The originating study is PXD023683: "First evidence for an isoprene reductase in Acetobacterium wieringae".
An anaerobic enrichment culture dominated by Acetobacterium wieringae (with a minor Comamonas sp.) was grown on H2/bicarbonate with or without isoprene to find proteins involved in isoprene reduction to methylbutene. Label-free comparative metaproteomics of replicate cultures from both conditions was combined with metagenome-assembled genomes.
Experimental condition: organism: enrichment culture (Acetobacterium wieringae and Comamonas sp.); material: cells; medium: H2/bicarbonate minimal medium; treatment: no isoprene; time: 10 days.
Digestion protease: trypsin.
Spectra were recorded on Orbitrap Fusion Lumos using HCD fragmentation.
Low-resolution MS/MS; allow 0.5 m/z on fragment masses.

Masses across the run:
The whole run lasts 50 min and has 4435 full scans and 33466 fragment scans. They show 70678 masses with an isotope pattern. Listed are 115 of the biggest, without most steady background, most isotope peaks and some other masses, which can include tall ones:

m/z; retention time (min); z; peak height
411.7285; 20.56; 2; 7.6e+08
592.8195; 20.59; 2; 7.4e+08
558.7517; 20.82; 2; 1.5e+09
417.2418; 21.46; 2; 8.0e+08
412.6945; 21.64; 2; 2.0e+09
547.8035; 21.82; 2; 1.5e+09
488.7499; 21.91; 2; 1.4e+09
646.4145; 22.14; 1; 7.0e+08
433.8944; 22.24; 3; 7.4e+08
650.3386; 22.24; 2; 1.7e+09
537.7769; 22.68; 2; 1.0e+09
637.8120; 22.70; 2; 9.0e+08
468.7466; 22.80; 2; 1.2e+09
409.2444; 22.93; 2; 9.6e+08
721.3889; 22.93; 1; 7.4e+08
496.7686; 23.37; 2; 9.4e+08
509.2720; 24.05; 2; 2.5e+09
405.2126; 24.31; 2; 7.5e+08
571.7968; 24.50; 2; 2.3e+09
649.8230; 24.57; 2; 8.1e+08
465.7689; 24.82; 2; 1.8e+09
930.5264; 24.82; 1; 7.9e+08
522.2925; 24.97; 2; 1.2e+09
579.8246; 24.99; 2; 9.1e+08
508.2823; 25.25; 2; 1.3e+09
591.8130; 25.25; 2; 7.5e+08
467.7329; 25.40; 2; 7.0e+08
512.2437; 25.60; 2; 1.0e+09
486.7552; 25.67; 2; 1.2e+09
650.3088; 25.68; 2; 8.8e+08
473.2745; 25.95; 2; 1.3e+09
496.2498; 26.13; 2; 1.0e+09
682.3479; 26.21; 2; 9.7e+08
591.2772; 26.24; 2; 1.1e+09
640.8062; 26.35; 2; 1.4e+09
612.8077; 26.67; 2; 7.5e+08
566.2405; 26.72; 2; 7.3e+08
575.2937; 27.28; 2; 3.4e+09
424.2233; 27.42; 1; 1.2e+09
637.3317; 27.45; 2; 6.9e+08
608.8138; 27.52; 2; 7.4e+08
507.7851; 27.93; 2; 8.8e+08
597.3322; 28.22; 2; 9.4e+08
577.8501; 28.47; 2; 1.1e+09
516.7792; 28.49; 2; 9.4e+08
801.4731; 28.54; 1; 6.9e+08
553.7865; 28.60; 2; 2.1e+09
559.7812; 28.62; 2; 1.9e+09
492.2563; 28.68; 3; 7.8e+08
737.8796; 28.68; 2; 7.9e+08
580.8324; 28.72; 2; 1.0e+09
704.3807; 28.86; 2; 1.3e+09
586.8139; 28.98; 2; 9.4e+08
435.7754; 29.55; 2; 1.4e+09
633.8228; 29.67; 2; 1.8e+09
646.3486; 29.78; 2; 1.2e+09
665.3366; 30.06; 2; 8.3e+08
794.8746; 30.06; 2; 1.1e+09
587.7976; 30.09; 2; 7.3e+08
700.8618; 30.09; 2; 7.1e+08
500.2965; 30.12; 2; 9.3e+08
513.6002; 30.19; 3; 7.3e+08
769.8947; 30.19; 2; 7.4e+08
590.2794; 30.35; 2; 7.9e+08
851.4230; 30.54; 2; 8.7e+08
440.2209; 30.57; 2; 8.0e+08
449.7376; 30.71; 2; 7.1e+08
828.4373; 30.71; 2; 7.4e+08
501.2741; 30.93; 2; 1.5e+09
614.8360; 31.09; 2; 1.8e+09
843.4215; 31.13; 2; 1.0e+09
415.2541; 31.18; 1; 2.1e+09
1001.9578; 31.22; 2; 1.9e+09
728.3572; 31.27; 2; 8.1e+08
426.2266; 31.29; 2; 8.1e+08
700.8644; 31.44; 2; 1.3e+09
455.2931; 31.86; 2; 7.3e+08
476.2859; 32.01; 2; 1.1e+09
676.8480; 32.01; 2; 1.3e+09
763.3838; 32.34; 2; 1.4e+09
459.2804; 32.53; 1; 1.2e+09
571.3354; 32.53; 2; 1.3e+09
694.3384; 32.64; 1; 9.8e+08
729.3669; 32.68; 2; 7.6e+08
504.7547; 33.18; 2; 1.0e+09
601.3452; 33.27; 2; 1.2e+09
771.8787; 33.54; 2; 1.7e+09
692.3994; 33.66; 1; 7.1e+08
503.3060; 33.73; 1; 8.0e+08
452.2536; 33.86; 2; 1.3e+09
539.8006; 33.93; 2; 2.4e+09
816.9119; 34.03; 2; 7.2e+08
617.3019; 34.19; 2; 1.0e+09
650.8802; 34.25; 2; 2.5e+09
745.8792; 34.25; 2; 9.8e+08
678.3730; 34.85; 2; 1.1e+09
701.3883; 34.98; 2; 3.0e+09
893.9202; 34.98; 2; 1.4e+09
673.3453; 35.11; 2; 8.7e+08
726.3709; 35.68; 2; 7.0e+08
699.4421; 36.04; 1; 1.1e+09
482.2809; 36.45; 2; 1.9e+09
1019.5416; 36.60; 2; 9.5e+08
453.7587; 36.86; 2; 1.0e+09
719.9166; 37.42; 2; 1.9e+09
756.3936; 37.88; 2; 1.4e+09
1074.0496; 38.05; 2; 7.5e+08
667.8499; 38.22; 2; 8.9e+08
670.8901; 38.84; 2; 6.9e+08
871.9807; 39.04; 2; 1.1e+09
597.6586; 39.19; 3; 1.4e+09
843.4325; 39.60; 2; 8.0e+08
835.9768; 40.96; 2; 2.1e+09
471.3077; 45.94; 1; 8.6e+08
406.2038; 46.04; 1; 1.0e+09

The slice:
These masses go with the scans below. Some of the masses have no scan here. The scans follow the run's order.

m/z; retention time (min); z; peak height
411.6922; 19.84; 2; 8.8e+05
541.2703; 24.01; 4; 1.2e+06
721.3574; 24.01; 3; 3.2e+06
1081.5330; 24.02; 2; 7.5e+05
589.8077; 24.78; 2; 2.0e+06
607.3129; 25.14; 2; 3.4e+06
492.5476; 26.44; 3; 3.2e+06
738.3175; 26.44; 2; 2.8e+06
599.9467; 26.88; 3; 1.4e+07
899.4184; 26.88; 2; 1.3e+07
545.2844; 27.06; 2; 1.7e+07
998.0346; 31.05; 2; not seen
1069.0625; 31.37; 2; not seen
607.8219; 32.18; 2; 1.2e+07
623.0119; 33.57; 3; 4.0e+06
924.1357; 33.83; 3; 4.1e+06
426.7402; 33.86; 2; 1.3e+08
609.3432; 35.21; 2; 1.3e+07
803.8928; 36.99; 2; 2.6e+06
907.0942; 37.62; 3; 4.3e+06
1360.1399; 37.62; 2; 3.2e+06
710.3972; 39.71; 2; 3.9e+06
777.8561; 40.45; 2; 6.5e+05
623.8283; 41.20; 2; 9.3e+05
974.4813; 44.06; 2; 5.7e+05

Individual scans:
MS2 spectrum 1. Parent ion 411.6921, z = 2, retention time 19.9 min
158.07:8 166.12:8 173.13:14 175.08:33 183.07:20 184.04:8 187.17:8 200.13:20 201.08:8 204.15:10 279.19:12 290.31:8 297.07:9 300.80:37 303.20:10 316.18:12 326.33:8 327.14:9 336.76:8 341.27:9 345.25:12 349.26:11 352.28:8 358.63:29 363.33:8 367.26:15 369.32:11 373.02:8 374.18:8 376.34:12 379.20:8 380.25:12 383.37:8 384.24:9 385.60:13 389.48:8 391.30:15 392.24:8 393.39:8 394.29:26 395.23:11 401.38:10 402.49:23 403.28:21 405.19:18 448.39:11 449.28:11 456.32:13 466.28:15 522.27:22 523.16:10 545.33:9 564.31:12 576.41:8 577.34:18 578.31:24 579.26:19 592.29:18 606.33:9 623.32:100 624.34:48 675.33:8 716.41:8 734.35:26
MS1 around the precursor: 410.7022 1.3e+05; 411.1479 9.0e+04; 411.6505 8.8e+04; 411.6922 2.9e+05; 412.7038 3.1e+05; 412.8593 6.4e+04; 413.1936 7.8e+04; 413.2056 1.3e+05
Peptide call: AQTMTDR [strong, 95%]
Fragment assignments:
m/z 158.07: y1-NH3
m/z 175.08: y1
m/z 183.07: b2-NH3
m/z 200.13: b2
m/z 290.31: y2
m/z 374.18: y3-NH3
m/z 376.34: y6++
m/z 391.30: y3
m/z 522.27: y4
m/z 523.16: y4 M+1
m/z 623.32: y5
m/z 624.34: y5 M+1
m/z 734.35: y6-NH3

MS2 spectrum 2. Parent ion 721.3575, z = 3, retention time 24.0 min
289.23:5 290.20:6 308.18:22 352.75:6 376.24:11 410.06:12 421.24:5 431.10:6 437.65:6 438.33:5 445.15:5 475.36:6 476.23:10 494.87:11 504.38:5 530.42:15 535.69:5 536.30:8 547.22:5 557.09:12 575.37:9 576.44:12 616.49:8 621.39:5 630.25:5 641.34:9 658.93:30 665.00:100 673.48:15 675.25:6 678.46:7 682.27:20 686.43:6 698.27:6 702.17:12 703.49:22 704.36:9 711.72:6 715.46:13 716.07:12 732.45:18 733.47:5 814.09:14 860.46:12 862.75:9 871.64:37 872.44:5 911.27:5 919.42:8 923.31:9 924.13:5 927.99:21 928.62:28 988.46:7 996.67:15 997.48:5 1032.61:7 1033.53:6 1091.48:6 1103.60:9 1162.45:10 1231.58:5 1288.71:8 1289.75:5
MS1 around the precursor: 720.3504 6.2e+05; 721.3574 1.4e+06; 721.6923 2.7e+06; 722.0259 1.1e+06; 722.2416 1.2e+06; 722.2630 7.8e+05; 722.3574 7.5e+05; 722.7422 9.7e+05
Peptide call: AVHLDSHNGGAAGDKGVSINDK [very strong, 99%]
Fragment assignments:
m/z 290.20: b3-H2O
m/z 308.18: b3
m/z 376.24: y3
m/z 421.24: b4
m/z 494.87: b10++
m/z 530.42: b11++
m/z 536.30: b5
m/z 576.44: y5
m/z 616.49: y13++
m/z 665.00: y20+++
m/z 702.17: y15++
m/z 716.07: b15++
m/z 732.45: y7
m/z 733.47: y7 M+1
m/z 814.09: y17++
m/z 860.46: y8
m/z 871.64: y18++
m/z 927.99: y19++
m/z 988.46: b10
m/z 996.67: y20++
m/z 1032.61: y10
m/z 1103.60: y11
m/z 1231.58: y13
m/z 1288.71: y14
m/z 1289.75: y14 M+1

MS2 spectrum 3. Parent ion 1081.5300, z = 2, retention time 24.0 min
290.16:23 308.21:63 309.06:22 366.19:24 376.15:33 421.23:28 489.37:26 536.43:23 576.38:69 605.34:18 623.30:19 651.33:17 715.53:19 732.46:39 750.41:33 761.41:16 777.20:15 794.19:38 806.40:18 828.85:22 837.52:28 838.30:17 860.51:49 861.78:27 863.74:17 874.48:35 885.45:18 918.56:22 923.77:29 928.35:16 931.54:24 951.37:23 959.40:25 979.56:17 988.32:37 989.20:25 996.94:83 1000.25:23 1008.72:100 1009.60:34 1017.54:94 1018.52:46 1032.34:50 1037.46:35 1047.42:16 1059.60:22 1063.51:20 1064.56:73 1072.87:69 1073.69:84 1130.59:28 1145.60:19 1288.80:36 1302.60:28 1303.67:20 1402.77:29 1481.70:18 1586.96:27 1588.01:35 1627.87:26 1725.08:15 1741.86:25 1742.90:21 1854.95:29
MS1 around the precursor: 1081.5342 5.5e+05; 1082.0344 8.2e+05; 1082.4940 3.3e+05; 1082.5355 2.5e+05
Same neutral mass as scan 2, at another charge and at about the same time. The peaks in common include that scan's b5, b10, y3, y5, y7, y8, y14 and y20++.
Peptide call: AVHLDSHNGGAAGDKGVSINDK [very strong, 99%]
Fragment assignments:
m/z 290.16: b3-H2O
m/z 308.21: b3
m/z 376.15: y3
m/z 421.23: b4
m/z 489.37: y4
m/z 536.43: b5
m/z 576.38: y5
m/z 605.34: b6-H2O
m/z 623.30: b6
m/z 732.46: y7
m/z 761.41: y16-H2O++
m/z 794.19: b17++
m/z 837.52: b18++
m/z 860.51: y8
m/z 874.48: b8
m/z 931.54: b9
m/z 988.32: b10
m/z 989.20: b10 M+1
m/z 996.94: y20++
m/z 1008.72: b21++
m/z 1059.60: b11
m/z 1072.87: precursor-H2O++
m/z 1130.59: b12
m/z 1288.80: y14
m/z 1302.60: b14
m/z 1303.67: b14 M+1
m/z 1402.77: y15
m/z 1741.86: y18
m/z 1742.90: y18 M+1
m/z 1854.95: y19

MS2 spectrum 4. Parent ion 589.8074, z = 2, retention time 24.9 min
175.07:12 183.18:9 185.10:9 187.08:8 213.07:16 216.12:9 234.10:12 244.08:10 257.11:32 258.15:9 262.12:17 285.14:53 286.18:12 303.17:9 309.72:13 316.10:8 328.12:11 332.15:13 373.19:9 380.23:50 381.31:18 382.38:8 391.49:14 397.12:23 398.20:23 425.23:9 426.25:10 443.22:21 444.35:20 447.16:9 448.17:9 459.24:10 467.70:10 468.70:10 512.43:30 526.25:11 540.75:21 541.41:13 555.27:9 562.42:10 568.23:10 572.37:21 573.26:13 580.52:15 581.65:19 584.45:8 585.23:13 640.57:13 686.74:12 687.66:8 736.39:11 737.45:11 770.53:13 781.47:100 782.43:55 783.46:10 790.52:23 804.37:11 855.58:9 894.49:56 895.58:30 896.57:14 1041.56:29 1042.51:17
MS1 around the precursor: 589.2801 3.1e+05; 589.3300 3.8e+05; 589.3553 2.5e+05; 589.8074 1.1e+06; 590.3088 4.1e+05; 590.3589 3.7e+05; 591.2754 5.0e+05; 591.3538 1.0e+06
Peptide call: HFLPVHGESR [very strong, 99%]
Fragment assignments:
m/z 175.07: y1
m/z 257.11: a2
m/z 262.12: y2
m/z 285.14: b2
m/z 373.19: y3-H2O
m/z 380.23: b3-H2O
m/z 381.31: b3-H2O M+1
m/z 398.20: b3
m/z 568.23: y5-NH3
m/z 585.23: y5
m/z 781.47: y7
m/z 782.43: y7 M+1
m/z 894.49: y8
m/z 895.58: y8 M+1
m/z 1041.56: y9
m/z 1042.51: y9 M+1

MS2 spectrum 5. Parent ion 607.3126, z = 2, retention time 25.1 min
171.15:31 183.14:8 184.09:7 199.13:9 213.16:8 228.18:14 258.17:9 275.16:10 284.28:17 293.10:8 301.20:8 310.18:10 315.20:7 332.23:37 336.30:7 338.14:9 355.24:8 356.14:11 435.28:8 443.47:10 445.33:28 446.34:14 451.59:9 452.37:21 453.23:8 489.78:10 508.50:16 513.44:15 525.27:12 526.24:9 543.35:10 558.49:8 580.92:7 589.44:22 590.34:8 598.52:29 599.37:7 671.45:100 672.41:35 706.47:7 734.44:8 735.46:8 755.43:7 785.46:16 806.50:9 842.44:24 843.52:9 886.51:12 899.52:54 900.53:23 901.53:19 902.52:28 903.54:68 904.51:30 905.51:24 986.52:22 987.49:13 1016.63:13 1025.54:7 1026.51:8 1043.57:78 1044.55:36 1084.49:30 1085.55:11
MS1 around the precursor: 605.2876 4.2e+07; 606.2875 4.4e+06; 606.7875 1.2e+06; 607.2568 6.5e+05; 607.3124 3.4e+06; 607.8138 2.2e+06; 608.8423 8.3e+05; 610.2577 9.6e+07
Peptide call: no reliable match

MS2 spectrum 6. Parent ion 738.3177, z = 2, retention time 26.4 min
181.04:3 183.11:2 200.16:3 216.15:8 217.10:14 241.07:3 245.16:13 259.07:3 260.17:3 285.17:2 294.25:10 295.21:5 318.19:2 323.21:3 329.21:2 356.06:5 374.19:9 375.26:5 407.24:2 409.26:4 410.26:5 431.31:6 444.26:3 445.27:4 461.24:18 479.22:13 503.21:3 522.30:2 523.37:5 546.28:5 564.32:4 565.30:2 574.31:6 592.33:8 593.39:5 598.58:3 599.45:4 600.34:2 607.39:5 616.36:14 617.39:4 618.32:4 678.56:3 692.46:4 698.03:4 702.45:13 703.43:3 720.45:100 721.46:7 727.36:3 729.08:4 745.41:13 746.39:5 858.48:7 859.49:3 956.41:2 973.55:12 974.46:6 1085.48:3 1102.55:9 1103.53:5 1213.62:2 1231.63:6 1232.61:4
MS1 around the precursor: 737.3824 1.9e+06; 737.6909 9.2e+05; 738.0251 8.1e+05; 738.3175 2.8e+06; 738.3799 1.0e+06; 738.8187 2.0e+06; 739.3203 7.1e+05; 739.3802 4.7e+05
Peptide call: DEEEDIEGQHFK [very strong, 99%]
Fragment assignments:
m/z 217.10: a2
m/z 245.16: b2
m/z 294.25: y2
m/z 374.19: b3
m/z 431.31: y3
m/z 503.21: b4
m/z 599.45: y5-NH3
m/z 616.36: y5
m/z 617.39: y5 M+1
m/z 727.36: y6-H2O
m/z 745.41: y6
m/z 746.39: y6 M+1
m/z 858.48: y7
m/z 859.49: y7 M+1
m/z 973.55: y8
m/z 974.46: y8 M+1
m/z 1085.48: y9-NH3
m/z 1102.55: y9
m/z 1103.53: y9 M+1
m/z 1213.62: y10-H2O
m/z 1231.63: y10
m/z 1232.61: y10 M+1

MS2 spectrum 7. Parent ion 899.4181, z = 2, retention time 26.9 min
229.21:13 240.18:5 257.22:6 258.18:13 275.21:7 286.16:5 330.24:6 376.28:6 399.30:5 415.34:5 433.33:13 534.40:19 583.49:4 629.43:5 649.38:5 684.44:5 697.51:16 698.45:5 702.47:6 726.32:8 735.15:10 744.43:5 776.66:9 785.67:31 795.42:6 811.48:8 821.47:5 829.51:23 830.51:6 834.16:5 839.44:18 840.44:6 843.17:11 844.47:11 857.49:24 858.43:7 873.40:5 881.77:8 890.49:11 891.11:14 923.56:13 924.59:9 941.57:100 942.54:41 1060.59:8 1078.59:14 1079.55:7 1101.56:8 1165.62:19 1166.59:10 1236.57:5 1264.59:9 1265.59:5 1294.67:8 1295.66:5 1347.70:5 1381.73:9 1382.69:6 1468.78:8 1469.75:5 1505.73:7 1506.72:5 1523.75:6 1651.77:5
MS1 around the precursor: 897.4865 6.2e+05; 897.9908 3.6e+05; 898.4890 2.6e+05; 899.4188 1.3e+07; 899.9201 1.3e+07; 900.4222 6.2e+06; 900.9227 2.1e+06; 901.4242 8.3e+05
Peptide call: LDTSSESHPFYTGTQK [very strong, 99%]
Fragment assignments:
m/z 229.21: b2
m/z 257.22: y2-H2O
m/z 258.18: y2-NH3
m/z 275.21: y2
m/z 330.24: b3
m/z 376.28: y3
m/z 399.30: b4-H2O
m/z 415.34: y4-H2O
m/z 433.33: y4
m/z 534.40: y5
m/z 583.49: y10++
m/z 697.51: y6
m/z 698.45: y6 M+1
m/z 702.47: b7-H2O
m/z 735.15: y13++
m/z 776.66: y14-H2O++
m/z 785.67: y14++
m/z 829.51: a8
m/z 839.44: b8-H2O
m/z 843.17: y15++
m/z 844.47: y7
m/z 857.49: b8
m/z 858.43: b8 M+1
m/z 890.49: precursor-H2O++
m/z 923.56: y8-H2O
m/z 924.59: y8-H2O M+1
m/z 941.57: y8
m/z 942.54: y8 M+1
m/z 1060.59: y9-H2O
m/z 1078.59: y9
m/z 1079.55: y9 M+1
m/z 1101.56: b10
m/z 1165.62: y10
m/z 1166.59: y10 M+1
m/z 1236.57: a11
m/z 1264.59: b11
m/z 1265.59: b11 M+1
m/z 1294.67: y11
m/z 1295.66: y11 M+1
m/z 1347.70: b12-H2O
m/z 1381.73: y12
m/z 1382.69: y12 M+1
m/z 1468.78: y13
m/z 1469.75: y13 M+1
m/z 1505.73: b14-H2O
m/z 1523.75: b14
m/z 1651.77: b15

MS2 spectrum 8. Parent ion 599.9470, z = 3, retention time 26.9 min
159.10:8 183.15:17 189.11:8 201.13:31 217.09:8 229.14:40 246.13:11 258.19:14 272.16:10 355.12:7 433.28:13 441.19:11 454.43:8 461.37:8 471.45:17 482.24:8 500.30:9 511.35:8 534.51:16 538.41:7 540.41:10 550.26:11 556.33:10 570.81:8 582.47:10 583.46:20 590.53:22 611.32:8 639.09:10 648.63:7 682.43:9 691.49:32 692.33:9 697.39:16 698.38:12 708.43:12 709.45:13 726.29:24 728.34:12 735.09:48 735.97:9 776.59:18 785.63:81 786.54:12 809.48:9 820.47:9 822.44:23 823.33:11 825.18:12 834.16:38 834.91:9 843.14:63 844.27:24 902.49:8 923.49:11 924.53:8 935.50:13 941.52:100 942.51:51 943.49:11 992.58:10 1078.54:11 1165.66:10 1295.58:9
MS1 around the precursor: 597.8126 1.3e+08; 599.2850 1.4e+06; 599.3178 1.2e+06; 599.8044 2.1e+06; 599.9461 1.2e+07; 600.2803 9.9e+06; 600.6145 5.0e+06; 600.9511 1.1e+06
The same neutral mass as scan 7, at another charge and at about the same time. Shared peaks include scan 7's y6, y8, y9, y10, y10++, y13++, y14++ and y15++.
Peptide call: LDTSSESHPFYTGTQK [very strong, 99%]
Fragment assignments:
m/z 201.13: a2
m/z 229.14: b2
m/z 258.19: y2-NH3
m/z 433.28: y4
m/z 461.37: y12+++
m/z 471.45: y8++
m/z 583.46: y10++
m/z 682.43: y12-H2O++
m/z 691.49: y12++
m/z 697.39: y6
m/z 735.09: y13++
m/z 776.59: y14-H2O++
m/z 785.63: y14++
m/z 843.14: y15++
m/z 923.49: y8-H2O
m/z 924.53: y8-H2O M+1
m/z 941.52: y8
m/z 942.51: y8 M+1
m/z 1078.54: y9
m/z 1165.66: y10

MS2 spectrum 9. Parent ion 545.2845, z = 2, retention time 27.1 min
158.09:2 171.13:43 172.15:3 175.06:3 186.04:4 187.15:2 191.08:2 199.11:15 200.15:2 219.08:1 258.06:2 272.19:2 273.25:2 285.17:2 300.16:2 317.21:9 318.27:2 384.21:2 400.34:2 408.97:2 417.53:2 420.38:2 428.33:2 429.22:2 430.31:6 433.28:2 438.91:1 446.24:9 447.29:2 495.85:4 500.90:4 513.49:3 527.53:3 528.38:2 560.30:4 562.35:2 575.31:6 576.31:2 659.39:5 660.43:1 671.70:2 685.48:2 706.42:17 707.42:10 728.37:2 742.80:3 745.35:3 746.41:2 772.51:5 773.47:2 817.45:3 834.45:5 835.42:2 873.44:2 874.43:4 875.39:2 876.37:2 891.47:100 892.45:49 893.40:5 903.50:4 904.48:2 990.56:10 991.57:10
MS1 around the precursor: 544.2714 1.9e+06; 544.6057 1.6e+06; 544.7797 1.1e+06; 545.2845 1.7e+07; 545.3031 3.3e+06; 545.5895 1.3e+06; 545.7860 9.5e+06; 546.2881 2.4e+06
Peptide call: VVGQMEEGLK [very strong, 99%]
Fragment assignments:
m/z 171.13: a2
m/z 199.11: b2
m/z 300.16: y3-NH3
m/z 317.21: y3
m/z 428.33: y4-H2O
m/z 446.24: y4
m/z 447.29: y4 M+1
m/z 495.85: y9++
m/z 575.31: y5
m/z 576.31: y5 M+1
m/z 706.42: y6
m/z 707.42: y6 M+1
m/z 745.35: a7
m/z 817.45: y7-NH3
m/z 834.45: y7
m/z 835.42: y7 M+1
m/z 873.44: y8-H2O
m/z 874.43: y8-NH3
m/z 875.39: y8-NH3 M+1
m/z 891.47: y8
m/z 892.45: y8 M+1
m/z 990.56: y9

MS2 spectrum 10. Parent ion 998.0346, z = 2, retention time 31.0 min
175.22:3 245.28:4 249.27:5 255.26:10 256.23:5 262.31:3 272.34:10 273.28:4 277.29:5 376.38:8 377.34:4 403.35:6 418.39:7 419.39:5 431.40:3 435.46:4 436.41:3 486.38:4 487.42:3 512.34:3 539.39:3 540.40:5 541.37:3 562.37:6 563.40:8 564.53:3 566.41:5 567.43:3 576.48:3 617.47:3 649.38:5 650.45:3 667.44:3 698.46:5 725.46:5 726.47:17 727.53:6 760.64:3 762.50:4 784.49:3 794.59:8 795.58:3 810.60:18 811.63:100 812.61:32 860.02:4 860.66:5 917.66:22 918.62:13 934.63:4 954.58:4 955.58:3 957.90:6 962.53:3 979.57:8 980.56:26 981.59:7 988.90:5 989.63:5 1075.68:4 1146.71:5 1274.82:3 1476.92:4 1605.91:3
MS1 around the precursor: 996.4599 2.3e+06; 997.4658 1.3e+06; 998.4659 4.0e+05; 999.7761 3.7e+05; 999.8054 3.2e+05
Peptide call: YIIESDKASLDALAETKK [strong, 90%]
Fragment assignments:
m/z 249.27: a2
m/z 277.29: b2
m/z 376.38: y3
m/z 576.48: y5
m/z 760.64: y7
m/z 810.60: b15++
m/z 860.02: y16++
m/z 979.57: a9
m/z 1075.68: y10
m/z 1146.71: y11
m/z 1274.82: y12
m/z 1476.92: y14
m/z 1605.91: y15

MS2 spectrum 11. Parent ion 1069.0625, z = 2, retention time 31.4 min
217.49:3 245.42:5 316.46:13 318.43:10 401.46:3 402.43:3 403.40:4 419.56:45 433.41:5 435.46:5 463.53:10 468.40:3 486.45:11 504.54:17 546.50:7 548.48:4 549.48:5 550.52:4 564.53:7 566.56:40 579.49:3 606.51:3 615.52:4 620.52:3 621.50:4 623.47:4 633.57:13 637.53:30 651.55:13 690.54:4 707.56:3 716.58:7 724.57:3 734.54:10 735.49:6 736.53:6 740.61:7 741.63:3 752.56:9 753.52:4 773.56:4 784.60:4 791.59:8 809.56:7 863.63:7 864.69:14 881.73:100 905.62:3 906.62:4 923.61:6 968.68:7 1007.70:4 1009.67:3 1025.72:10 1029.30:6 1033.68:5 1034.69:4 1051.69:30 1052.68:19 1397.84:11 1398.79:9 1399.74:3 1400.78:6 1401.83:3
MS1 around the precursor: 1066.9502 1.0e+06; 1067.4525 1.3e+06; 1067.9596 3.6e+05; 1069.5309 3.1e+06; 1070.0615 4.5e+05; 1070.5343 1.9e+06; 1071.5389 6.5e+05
Peptide call: KAIGAGAGNPPALVDETADIEK [weak, 60%] or another sequence or form [weak, 40%]
Fragment assignments:
m/z 486.45: y4-H2O
m/z 504.54: y4
m/z 740.61: b9
m/z 741.63: b9 M+1
m/z 809.56: a10
m/z 906.62: a11
m/z 1397.84: y13
m/z 1398.79: y13 M+1

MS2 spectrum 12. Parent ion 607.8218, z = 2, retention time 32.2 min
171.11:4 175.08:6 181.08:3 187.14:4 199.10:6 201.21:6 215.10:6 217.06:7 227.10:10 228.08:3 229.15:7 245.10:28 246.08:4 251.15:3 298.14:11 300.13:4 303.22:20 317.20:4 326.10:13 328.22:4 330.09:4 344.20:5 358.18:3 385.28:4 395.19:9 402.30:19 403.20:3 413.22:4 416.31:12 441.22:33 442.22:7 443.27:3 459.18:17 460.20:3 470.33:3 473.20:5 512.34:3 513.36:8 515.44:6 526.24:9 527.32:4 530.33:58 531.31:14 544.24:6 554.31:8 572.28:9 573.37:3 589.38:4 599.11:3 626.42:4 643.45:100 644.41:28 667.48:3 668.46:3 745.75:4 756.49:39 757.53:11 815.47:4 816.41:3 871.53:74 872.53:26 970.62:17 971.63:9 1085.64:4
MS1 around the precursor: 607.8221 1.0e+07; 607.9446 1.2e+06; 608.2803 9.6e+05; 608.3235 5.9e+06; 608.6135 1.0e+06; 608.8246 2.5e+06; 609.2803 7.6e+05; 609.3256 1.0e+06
Peptide call: EDVDIIQVGAR [very strong, 99%]
Fragment assignments:
m/z 175.08: y1
m/z 217.06: a2
m/z 227.10: b2-H2O
m/z 229.15: y2-NH3
m/z 245.10: b2
m/z 303.22: y3
m/z 326.10: b3-H2O
m/z 344.20: b3
m/z 385.28: y4-NH3
m/z 402.30: y4
m/z 403.20: y4 M+1
m/z 441.22: b4-H2O
m/z 459.18: b4
m/z 460.20: b4 M+1
m/z 512.34: y5-H2O
m/z 513.36: y5-NH3
m/z 530.33: y5
m/z 531.31: y5 M+1
m/z 554.31: b5-H2O
m/z 572.28: b5
m/z 573.37: b5 M+1
m/z 626.42: y6-NH3
m/z 643.45: y6
m/z 644.41: y6 M+1
m/z 756.49: y7
m/z 757.53: y7 M+1
m/z 871.53: y8
m/z 872.53: y8 M+1
m/z 970.62: y9
m/z 971.63: y9 M+1
m/z 1085.64: y10

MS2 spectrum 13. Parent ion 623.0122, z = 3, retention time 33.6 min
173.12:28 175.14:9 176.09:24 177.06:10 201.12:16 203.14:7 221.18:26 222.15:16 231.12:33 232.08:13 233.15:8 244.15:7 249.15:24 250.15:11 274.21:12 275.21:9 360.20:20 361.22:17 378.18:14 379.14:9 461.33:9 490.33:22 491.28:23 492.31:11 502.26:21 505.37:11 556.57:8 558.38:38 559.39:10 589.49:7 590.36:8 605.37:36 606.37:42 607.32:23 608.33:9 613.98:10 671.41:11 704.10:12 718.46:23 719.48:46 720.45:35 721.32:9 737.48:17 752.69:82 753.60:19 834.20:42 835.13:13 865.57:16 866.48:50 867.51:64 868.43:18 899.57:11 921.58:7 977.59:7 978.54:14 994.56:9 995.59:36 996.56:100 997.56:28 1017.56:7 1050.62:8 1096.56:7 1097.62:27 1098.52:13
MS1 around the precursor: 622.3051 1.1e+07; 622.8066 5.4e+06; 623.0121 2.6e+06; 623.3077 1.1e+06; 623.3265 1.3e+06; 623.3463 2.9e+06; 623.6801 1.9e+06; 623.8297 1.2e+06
Peptide call: SLYPLDKEAIFESVKK [very strong, 99%]
Fragment assignments:
m/z 173.12: a2
m/z 201.12: b2
m/z 231.12: y4++ or b4++
m/z 461.33: y4 or b4
m/z 502.26: y13+++
m/z 590.36: y5
m/z 671.41: b6-H2O
m/z 704.10: y12++ or b12++
m/z 737.48: y6
m/z 752.69: y13++
m/z 834.20: y14++
m/z 921.58: y8
m/z 1017.56: b9
m/z 1050.62: y9

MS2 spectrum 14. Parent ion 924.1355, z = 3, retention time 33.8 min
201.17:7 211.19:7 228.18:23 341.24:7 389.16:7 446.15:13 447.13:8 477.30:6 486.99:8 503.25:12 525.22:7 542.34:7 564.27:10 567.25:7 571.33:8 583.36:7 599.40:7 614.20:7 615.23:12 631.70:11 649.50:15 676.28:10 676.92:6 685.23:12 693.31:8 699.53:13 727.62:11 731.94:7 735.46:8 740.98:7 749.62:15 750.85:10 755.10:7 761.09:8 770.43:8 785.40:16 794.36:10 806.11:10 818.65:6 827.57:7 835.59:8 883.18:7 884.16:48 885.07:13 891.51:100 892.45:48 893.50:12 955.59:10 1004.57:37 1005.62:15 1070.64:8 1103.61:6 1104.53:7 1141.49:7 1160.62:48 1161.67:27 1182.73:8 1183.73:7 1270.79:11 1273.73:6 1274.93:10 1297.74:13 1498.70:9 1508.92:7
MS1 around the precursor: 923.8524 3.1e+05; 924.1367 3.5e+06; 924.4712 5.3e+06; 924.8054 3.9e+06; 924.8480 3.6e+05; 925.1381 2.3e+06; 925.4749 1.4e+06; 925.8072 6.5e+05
Peptide call: VQLDQNKEQVDAELGVLPTESAQMK [very strong, 99%]
Fragment assignments:
m/z 211.19: b2-NH3
m/z 228.18: b2
m/z 341.24: b3
m/z 477.30: y4
m/z 542.34: b9++
m/z 564.27: y5
m/z 567.25: b5-NH3
m/z 649.50: b11++
m/z 685.23: b12++
m/z 693.31: y6
m/z 749.62: b13++
m/z 794.36: y7
m/z 806.11: b14++
m/z 835.59: y16-H2O++
m/z 884.16: b16++
m/z 891.51: y8
m/z 892.45: y8 M+1
m/z 955.59: b8
m/z 1004.57: y9
m/z 1005.62: y9 M+1
m/z 1103.61: y10
m/z 1160.62: y11
m/z 1161.67: y11 M+1
m/z 1182.73: b10
m/z 1183.73: b10 M+1
m/z 1273.73: y12
m/z 1297.74: b11

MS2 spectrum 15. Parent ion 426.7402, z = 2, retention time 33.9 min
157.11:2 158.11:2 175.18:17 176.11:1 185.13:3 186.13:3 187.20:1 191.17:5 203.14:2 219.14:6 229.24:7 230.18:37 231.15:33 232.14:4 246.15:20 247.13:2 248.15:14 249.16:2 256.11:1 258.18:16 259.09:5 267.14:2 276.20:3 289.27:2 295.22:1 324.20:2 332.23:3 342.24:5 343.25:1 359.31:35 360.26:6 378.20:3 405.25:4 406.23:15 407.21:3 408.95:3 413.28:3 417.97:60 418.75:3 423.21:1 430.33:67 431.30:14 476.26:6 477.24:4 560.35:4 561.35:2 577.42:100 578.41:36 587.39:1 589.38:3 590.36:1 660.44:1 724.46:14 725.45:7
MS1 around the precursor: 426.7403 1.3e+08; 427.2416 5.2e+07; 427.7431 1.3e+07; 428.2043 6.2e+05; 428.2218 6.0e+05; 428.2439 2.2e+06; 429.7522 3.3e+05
Peptide call: QFFALAR [very strong, 99%]
Fragment assignments:
m/z 158.11: y1-NH3
m/z 175.18: y1
m/z 229.24: y2-NH3
m/z 246.15: y2
m/z 248.15: a2
m/z 258.18: b2-H2O
m/z 276.20: b2
m/z 289.27: y5++
m/z 342.24: y3-NH3
m/z 359.31: y3
m/z 360.26: y3 M+1
m/z 405.25: b3-H2O
m/z 406.23: b3-NH3
m/z 407.21: b3-NH3 M+1
m/z 413.28: y4-NH3
m/z 417.97: precursor-H2O++
m/z 430.33: y4
m/z 431.30: y4 M+1
m/z 476.26: b4-H2O
m/z 560.35: y5-NH3
m/z 561.35: y5-NH3 M+1
m/z 577.42: y5
m/z 578.41: y5 M+1
m/z 589.38: b5-H2O
m/z 660.44: b6-H2O
m/z 724.46: y6
m/z 725.45: y6 M+1

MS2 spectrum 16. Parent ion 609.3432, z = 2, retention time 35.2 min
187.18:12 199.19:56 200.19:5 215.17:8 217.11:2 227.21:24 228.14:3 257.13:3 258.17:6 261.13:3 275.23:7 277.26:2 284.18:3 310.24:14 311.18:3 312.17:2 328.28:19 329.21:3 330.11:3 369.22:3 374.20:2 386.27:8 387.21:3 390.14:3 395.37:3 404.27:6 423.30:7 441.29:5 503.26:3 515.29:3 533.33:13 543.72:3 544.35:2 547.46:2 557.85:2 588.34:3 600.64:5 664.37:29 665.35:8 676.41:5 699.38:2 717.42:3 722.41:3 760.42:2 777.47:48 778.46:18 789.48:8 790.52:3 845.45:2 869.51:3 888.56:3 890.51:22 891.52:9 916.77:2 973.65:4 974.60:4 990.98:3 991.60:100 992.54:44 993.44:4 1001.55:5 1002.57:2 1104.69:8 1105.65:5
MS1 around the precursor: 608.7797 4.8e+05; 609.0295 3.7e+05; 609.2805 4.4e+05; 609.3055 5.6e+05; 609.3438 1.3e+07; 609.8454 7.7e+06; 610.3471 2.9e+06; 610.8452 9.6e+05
Peptide call: IITILMEEQK [very strong, 99%]
Fragment assignments:
m/z 199.19: a2
m/z 227.21: b2
m/z 257.13: y2-H2O
m/z 258.17: y2-NH3
m/z 275.23: y2
m/z 310.24: b3-H2O
m/z 328.28: b3
m/z 386.27: y3-H2O
m/z 404.27: y3
m/z 423.30: b4-H2O
m/z 441.29: b4
m/z 515.29: y4-H2O
m/z 533.33: y4
m/z 664.37: y5
m/z 665.35: y5 M+1
m/z 760.42: y6-NH3
m/z 777.47: y6
m/z 778.46: y6 M+1
m/z 890.51: y7
m/z 891.52: y7 M+1
m/z 973.65: y8-H2O
m/z 974.60: y8-NH3
m/z 991.60: y8
m/z 992.54: y8 M+1
m/z 1104.69: y9
m/z 1105.65: y9 M+1

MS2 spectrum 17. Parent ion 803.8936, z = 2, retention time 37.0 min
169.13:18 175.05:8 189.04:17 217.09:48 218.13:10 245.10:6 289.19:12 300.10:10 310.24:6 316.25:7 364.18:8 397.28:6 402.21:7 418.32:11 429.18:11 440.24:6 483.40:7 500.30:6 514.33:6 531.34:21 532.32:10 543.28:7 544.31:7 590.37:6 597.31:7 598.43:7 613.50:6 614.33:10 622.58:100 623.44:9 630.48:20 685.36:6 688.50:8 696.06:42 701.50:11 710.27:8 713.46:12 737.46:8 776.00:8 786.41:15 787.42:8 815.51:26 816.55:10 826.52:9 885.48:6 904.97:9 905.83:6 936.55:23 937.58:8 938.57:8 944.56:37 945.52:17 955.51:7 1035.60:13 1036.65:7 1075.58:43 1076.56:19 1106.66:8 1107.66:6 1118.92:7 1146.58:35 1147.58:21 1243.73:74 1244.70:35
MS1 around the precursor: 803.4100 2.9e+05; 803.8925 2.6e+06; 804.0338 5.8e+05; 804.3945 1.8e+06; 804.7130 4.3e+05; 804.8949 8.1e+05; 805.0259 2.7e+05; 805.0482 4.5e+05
Peptide call: SEFPAMENAVLEAAK [very strong, 99%]
Fragment assignments:
m/z 189.04: a2
m/z 217.09: b2
m/z 289.19: y3
m/z 364.18: b3
m/z 418.32: y4
m/z 531.34: y5
m/z 532.32: b5
m/z 622.58: y12++
m/z 630.48: y6
m/z 696.06: y13++
m/z 701.50: y7
m/z 815.51: y8
m/z 816.55: y8 M+1
m/z 944.56: y9
m/z 945.52: y9 M+1
m/z 1075.58: y10
m/z 1076.56: b10
m/z 1146.58: y11
m/z 1147.58: y11 M+1
m/z 1243.73: y12
m/z 1244.70: y12 M+1

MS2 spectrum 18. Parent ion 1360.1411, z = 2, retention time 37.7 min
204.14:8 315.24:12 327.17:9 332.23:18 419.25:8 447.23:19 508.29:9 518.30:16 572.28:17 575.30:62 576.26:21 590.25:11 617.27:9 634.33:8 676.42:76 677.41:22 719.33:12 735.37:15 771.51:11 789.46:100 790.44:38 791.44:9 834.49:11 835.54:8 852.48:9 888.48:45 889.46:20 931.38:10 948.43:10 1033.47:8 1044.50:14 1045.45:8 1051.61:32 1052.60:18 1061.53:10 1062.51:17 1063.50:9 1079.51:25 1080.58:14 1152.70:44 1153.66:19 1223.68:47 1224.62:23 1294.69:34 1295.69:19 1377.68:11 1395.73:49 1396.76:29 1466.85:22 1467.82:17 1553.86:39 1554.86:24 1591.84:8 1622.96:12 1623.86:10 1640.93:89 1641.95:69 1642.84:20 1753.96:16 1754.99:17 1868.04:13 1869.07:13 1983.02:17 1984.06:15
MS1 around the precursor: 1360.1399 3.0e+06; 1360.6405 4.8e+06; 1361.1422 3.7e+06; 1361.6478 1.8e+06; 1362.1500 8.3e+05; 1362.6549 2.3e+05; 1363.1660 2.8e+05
Peptide call: GDTATGSFDNISSATAATYVLTGADQGK [very strong, 99%]
Fragment assignments:
m/z 204.14: y2
m/z 315.24: y3-NH3
m/z 327.17: b4-H2O
m/z 332.23: y3
m/z 447.23: y4
m/z 518.30: y5
m/z 572.28: b7-H2O
m/z 575.30: y6
m/z 576.26: y6 M+1
m/z 590.25: b7
m/z 676.42: y7
m/z 677.41: y7 M+1
m/z 719.33: b8-H2O
m/z 771.51: y8-H2O
m/z 789.46: y8
m/z 790.44: y8 M+1
m/z 834.49: b9-H2O
m/z 835.54: b9-H2O M+1
m/z 852.48: b9
m/z 888.48: y9
m/z 889.46: y9 M+1
m/z 948.43: b10-H2O
m/z 1051.61: y10
m/z 1052.60: y10 M+1
m/z 1061.53: b11-H2O
m/z 1062.51: b11-NH3
m/z 1063.50: b11-NH3 M+1
m/z 1079.51: b11
m/z 1080.58: b11 M+1
m/z 1152.70: y11
m/z 1153.66: y11 M+1
m/z 1223.68: y12
m/z 1224.62: y12 M+1
m/z 1294.69: y13
m/z 1295.69: y13 M+1
m/z 1377.68: y14-H2O
m/z 1395.73: y14
m/z 1396.76: y14 M+1
m/z 1466.85: y15
m/z 1467.82: y15 M+1
m/z 1553.86: y16
m/z 1554.86: y16 M+1
m/z 1640.93: y17
m/z 1641.95: y17 M+1
m/z 1753.96: y18
m/z 1754.99: y18 M+1
m/z 1868.04: y19
m/z 1869.07: y19 M+1
m/z 1983.02: y20
m/z 1984.06: y20 M+1

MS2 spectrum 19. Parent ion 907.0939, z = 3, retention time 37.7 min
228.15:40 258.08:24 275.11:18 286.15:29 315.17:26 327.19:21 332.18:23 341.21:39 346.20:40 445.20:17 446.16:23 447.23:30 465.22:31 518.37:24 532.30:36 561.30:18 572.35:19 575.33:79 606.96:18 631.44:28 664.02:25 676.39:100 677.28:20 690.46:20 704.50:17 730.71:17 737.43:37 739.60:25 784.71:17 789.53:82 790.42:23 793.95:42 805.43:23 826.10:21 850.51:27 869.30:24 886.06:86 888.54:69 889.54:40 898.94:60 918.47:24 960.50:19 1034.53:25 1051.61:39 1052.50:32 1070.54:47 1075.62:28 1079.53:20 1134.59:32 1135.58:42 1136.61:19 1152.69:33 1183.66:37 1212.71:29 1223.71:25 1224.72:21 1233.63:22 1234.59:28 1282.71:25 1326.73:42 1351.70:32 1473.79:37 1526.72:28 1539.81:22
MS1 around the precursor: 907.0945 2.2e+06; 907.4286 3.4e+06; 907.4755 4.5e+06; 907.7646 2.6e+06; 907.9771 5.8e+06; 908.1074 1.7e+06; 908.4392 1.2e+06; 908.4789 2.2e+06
The same neutral mass as scan 18, in a different charge state and at about the same time. The peaks in common include scan 18's y5, y6, y7, y8, y9, y10, y11 and y12.
Peptide call: GDTATGSFDNISSATAATYVLTGADQGK [strong, 90%]
Fragment assignments:
m/z 315.17: y3-NH3
m/z 327.19: b4-H2O
m/z 332.18: y3
m/z 446.16: b5
m/z 447.23: y4
m/z 518.37: y5
m/z 572.35: b7-H2O
m/z 575.33: y6
m/z 676.39: y7
m/z 677.28: y7 M+1
m/z 704.50: b15-H2O++
m/z 737.43: b8
m/z 784.71: b17++
m/z 789.53: y8
m/z 790.42: y8 M+1
m/z 826.10: b18-H2O++
m/z 888.54: y9
m/z 889.54: y9 M+1
m/z 1034.53: y10-NH3
m/z 1051.61: y10
m/z 1052.50: y10 M+1
m/z 1079.53: b11
m/z 1135.58: y11-NH3
m/z 1136.61: y11-NH3 M+1
m/z 1152.69: y11
m/z 1223.71: y12
m/z 1224.72: y12 M+1

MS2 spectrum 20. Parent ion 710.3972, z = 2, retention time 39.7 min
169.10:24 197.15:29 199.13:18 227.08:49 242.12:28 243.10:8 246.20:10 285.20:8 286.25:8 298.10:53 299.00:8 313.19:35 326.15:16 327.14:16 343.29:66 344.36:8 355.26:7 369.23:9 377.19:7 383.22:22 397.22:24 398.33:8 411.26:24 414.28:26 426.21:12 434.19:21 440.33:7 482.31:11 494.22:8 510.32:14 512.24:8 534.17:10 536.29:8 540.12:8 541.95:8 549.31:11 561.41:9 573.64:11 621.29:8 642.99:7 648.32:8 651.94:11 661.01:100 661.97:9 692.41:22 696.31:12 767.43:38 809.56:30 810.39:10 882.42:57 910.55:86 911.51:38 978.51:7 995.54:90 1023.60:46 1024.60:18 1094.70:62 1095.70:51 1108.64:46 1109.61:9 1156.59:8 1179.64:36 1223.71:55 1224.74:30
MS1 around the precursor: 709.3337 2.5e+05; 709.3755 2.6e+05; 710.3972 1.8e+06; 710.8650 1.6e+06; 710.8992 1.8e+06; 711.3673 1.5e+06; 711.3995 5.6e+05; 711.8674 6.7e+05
Peptide call: VPEAITTFFAPVK [very strong, 99%]
Fragment assignments:
m/z 169.10: a2
m/z 197.15: b2
m/z 246.20: y2
m/z 298.10: a3
m/z 326.15: b3
m/z 343.29: y3
m/z 369.23: a4
m/z 397.22: b4
m/z 398.33: b4 M+1
m/z 414.28: y4
m/z 482.31: a5
m/z 510.32: b5
m/z 512.24: y9++
m/z 561.41: y5
m/z 661.01: y12++
m/z 809.56: y7
m/z 810.39: y7 M+1
m/z 910.55: y8
m/z 911.51: y8 M+1
m/z 978.51: a9
m/z 1023.60: y9
m/z 1024.60: y9 M+1
m/z 1094.70: y10
m/z 1095.70: y10 M+1
m/z 1156.59: b11-H2O
m/z 1223.71: y11
m/z 1224.74: y11 M+1

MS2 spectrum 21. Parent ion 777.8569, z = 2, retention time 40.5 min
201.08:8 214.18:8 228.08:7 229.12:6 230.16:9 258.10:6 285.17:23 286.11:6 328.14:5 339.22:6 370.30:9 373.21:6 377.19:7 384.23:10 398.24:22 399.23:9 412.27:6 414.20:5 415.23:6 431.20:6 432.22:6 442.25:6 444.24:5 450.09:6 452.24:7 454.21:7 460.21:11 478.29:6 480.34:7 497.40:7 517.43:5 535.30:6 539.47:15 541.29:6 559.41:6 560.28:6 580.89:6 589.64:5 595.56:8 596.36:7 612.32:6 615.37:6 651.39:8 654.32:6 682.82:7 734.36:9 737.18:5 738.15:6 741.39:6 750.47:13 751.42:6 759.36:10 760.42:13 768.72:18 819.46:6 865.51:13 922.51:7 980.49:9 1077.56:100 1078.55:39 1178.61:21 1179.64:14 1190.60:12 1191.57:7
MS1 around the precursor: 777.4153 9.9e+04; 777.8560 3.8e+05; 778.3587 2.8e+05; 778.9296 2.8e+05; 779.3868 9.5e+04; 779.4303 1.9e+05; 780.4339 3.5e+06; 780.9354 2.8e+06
Peptide call: N[Deamidated]GGFTPDDVSEIFR [strong, 95%]
Fragment assignments:
m/z 230.16: b3
m/z 377.19: b4
m/z 460.21: b5-H2O
m/z 478.29: b5
m/z 539.47: y9++
m/z 651.39: y5
m/z 750.47: y6
m/z 751.42: y6 M+1
m/z 768.72: precursor-H2O++
m/z 865.51: y7
m/z 980.49: y8
m/z 1077.56: y9
m/z 1078.55: y9 M+1
m/z 1178.61: y10
m/z 1179.64: y10 M+1

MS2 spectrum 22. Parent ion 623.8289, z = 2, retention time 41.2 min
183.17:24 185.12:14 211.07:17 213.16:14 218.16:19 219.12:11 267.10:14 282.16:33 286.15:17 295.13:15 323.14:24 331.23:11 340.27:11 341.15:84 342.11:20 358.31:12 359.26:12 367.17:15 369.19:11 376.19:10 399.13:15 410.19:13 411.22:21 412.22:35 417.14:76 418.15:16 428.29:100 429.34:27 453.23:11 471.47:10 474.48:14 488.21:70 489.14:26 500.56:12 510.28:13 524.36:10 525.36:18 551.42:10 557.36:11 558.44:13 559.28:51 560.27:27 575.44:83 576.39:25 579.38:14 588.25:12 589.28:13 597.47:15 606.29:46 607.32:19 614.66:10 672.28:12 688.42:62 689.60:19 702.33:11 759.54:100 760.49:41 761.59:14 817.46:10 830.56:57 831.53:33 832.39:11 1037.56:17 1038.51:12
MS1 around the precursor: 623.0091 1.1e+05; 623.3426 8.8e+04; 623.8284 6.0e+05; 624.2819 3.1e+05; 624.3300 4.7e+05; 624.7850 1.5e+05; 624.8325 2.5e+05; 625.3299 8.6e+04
Peptide call: [Gln->pyro-Glu]-QSSMAAIFPIAK [very strong, 99%]
Fragment assignments:
m/z 218.16: y2
m/z 286.15: b3
m/z 331.23: y3
m/z 399.13: b4-H2O
m/z 417.14: b4
m/z 418.15: b4 M+1
m/z 428.29: y4
m/z 429.34: y4 M+1
m/z 488.21: b5
m/z 489.14: b5 M+1
m/z 557.36: y5-H2O
m/z 559.28: b6
m/z 575.44: y5
m/z 576.39: y5 M+1
m/z 672.28: b7
m/z 688.42: y6
m/z 689.60: y6 M+1
m/z 759.54: y7
m/z 760.49: y7 M+1
m/z 830.56: y8
m/z 831.53: y8 M+1

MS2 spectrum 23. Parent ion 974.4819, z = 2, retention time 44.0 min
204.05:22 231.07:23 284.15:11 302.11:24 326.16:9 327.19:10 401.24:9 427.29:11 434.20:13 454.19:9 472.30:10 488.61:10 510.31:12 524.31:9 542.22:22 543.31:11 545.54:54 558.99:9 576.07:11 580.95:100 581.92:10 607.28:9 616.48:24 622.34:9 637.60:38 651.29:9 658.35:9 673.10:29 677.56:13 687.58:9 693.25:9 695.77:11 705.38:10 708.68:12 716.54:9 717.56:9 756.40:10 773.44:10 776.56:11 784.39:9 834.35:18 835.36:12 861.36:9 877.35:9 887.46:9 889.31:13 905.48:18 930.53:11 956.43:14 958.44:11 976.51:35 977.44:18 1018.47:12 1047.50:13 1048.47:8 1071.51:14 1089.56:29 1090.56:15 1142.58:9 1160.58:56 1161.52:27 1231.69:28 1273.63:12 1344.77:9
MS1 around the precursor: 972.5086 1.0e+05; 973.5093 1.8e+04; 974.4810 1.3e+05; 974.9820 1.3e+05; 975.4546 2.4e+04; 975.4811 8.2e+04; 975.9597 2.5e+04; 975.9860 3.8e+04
Peptide call: IAPDLTDYEAALAAVTEAN [very strong, 99%]
Fragment assignments:
m/z 204.05: y2
m/z 434.20: y4
m/z 510.31: b5
m/z 658.35: y7-NH3
m/z 861.36: a8
m/z 889.31: b8
m/z 930.53: y10
m/z 1018.47: b9
m/z 1071.51: b10-H2O
m/z 1089.56: b10
m/z 1090.56: b10 M+1
m/z 1142.58: b11-H2O
m/z 1160.58: b11
m/z 1161.52: b11 M+1
m/z 1273.63: b12
m/z 1344.77: b13

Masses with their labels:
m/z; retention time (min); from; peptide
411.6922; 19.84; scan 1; AQTMTDR
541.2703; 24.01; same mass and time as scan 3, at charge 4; AVHLDSHNGGAAGDKGVSINDK
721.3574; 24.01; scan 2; AVHLDSHNGGAAGDKGVSINDK
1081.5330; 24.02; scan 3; AVHLDSHNGGAAGDKGVSINDK
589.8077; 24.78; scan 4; HFLPVHGESR
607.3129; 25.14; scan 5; unlabelled
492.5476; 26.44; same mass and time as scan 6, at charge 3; DEEEDIEGQHFK
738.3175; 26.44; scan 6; DEEEDIEGQHFK
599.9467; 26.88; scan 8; LDTSSESHPFYTGTQK
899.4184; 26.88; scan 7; LDTSSESHPFYTGTQK
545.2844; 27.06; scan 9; VVGQMEEGLK
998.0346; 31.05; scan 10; YIIESDKASLDALAETKK
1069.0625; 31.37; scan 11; KAIGAGAGNPPALVDETADIEK (uncertain)
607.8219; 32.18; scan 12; EDVDIIQVGAR
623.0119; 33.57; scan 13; SLYPLDKEAIFESVKK
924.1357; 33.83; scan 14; VQLDQNKEQVDAELGVLPTESAQMK
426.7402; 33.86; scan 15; QFFALAR
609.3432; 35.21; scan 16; IITILMEEQK
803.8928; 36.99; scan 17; SEFPAMENAVLEAAK
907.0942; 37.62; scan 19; GDTATGSFDNISSATAATYVLTGADQGK
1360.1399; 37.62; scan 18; GDTATGSFDNISSATAATYVLTGADQGK
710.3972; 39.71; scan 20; VPEAITTFFAPVK
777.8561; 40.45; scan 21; N[Deamidated]GGFTPDDVSEIFR
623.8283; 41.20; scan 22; [Gln->pyro-Glu]-QSSMAAIFPIAK
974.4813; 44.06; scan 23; IAPDLTDYEAALAAVTEAN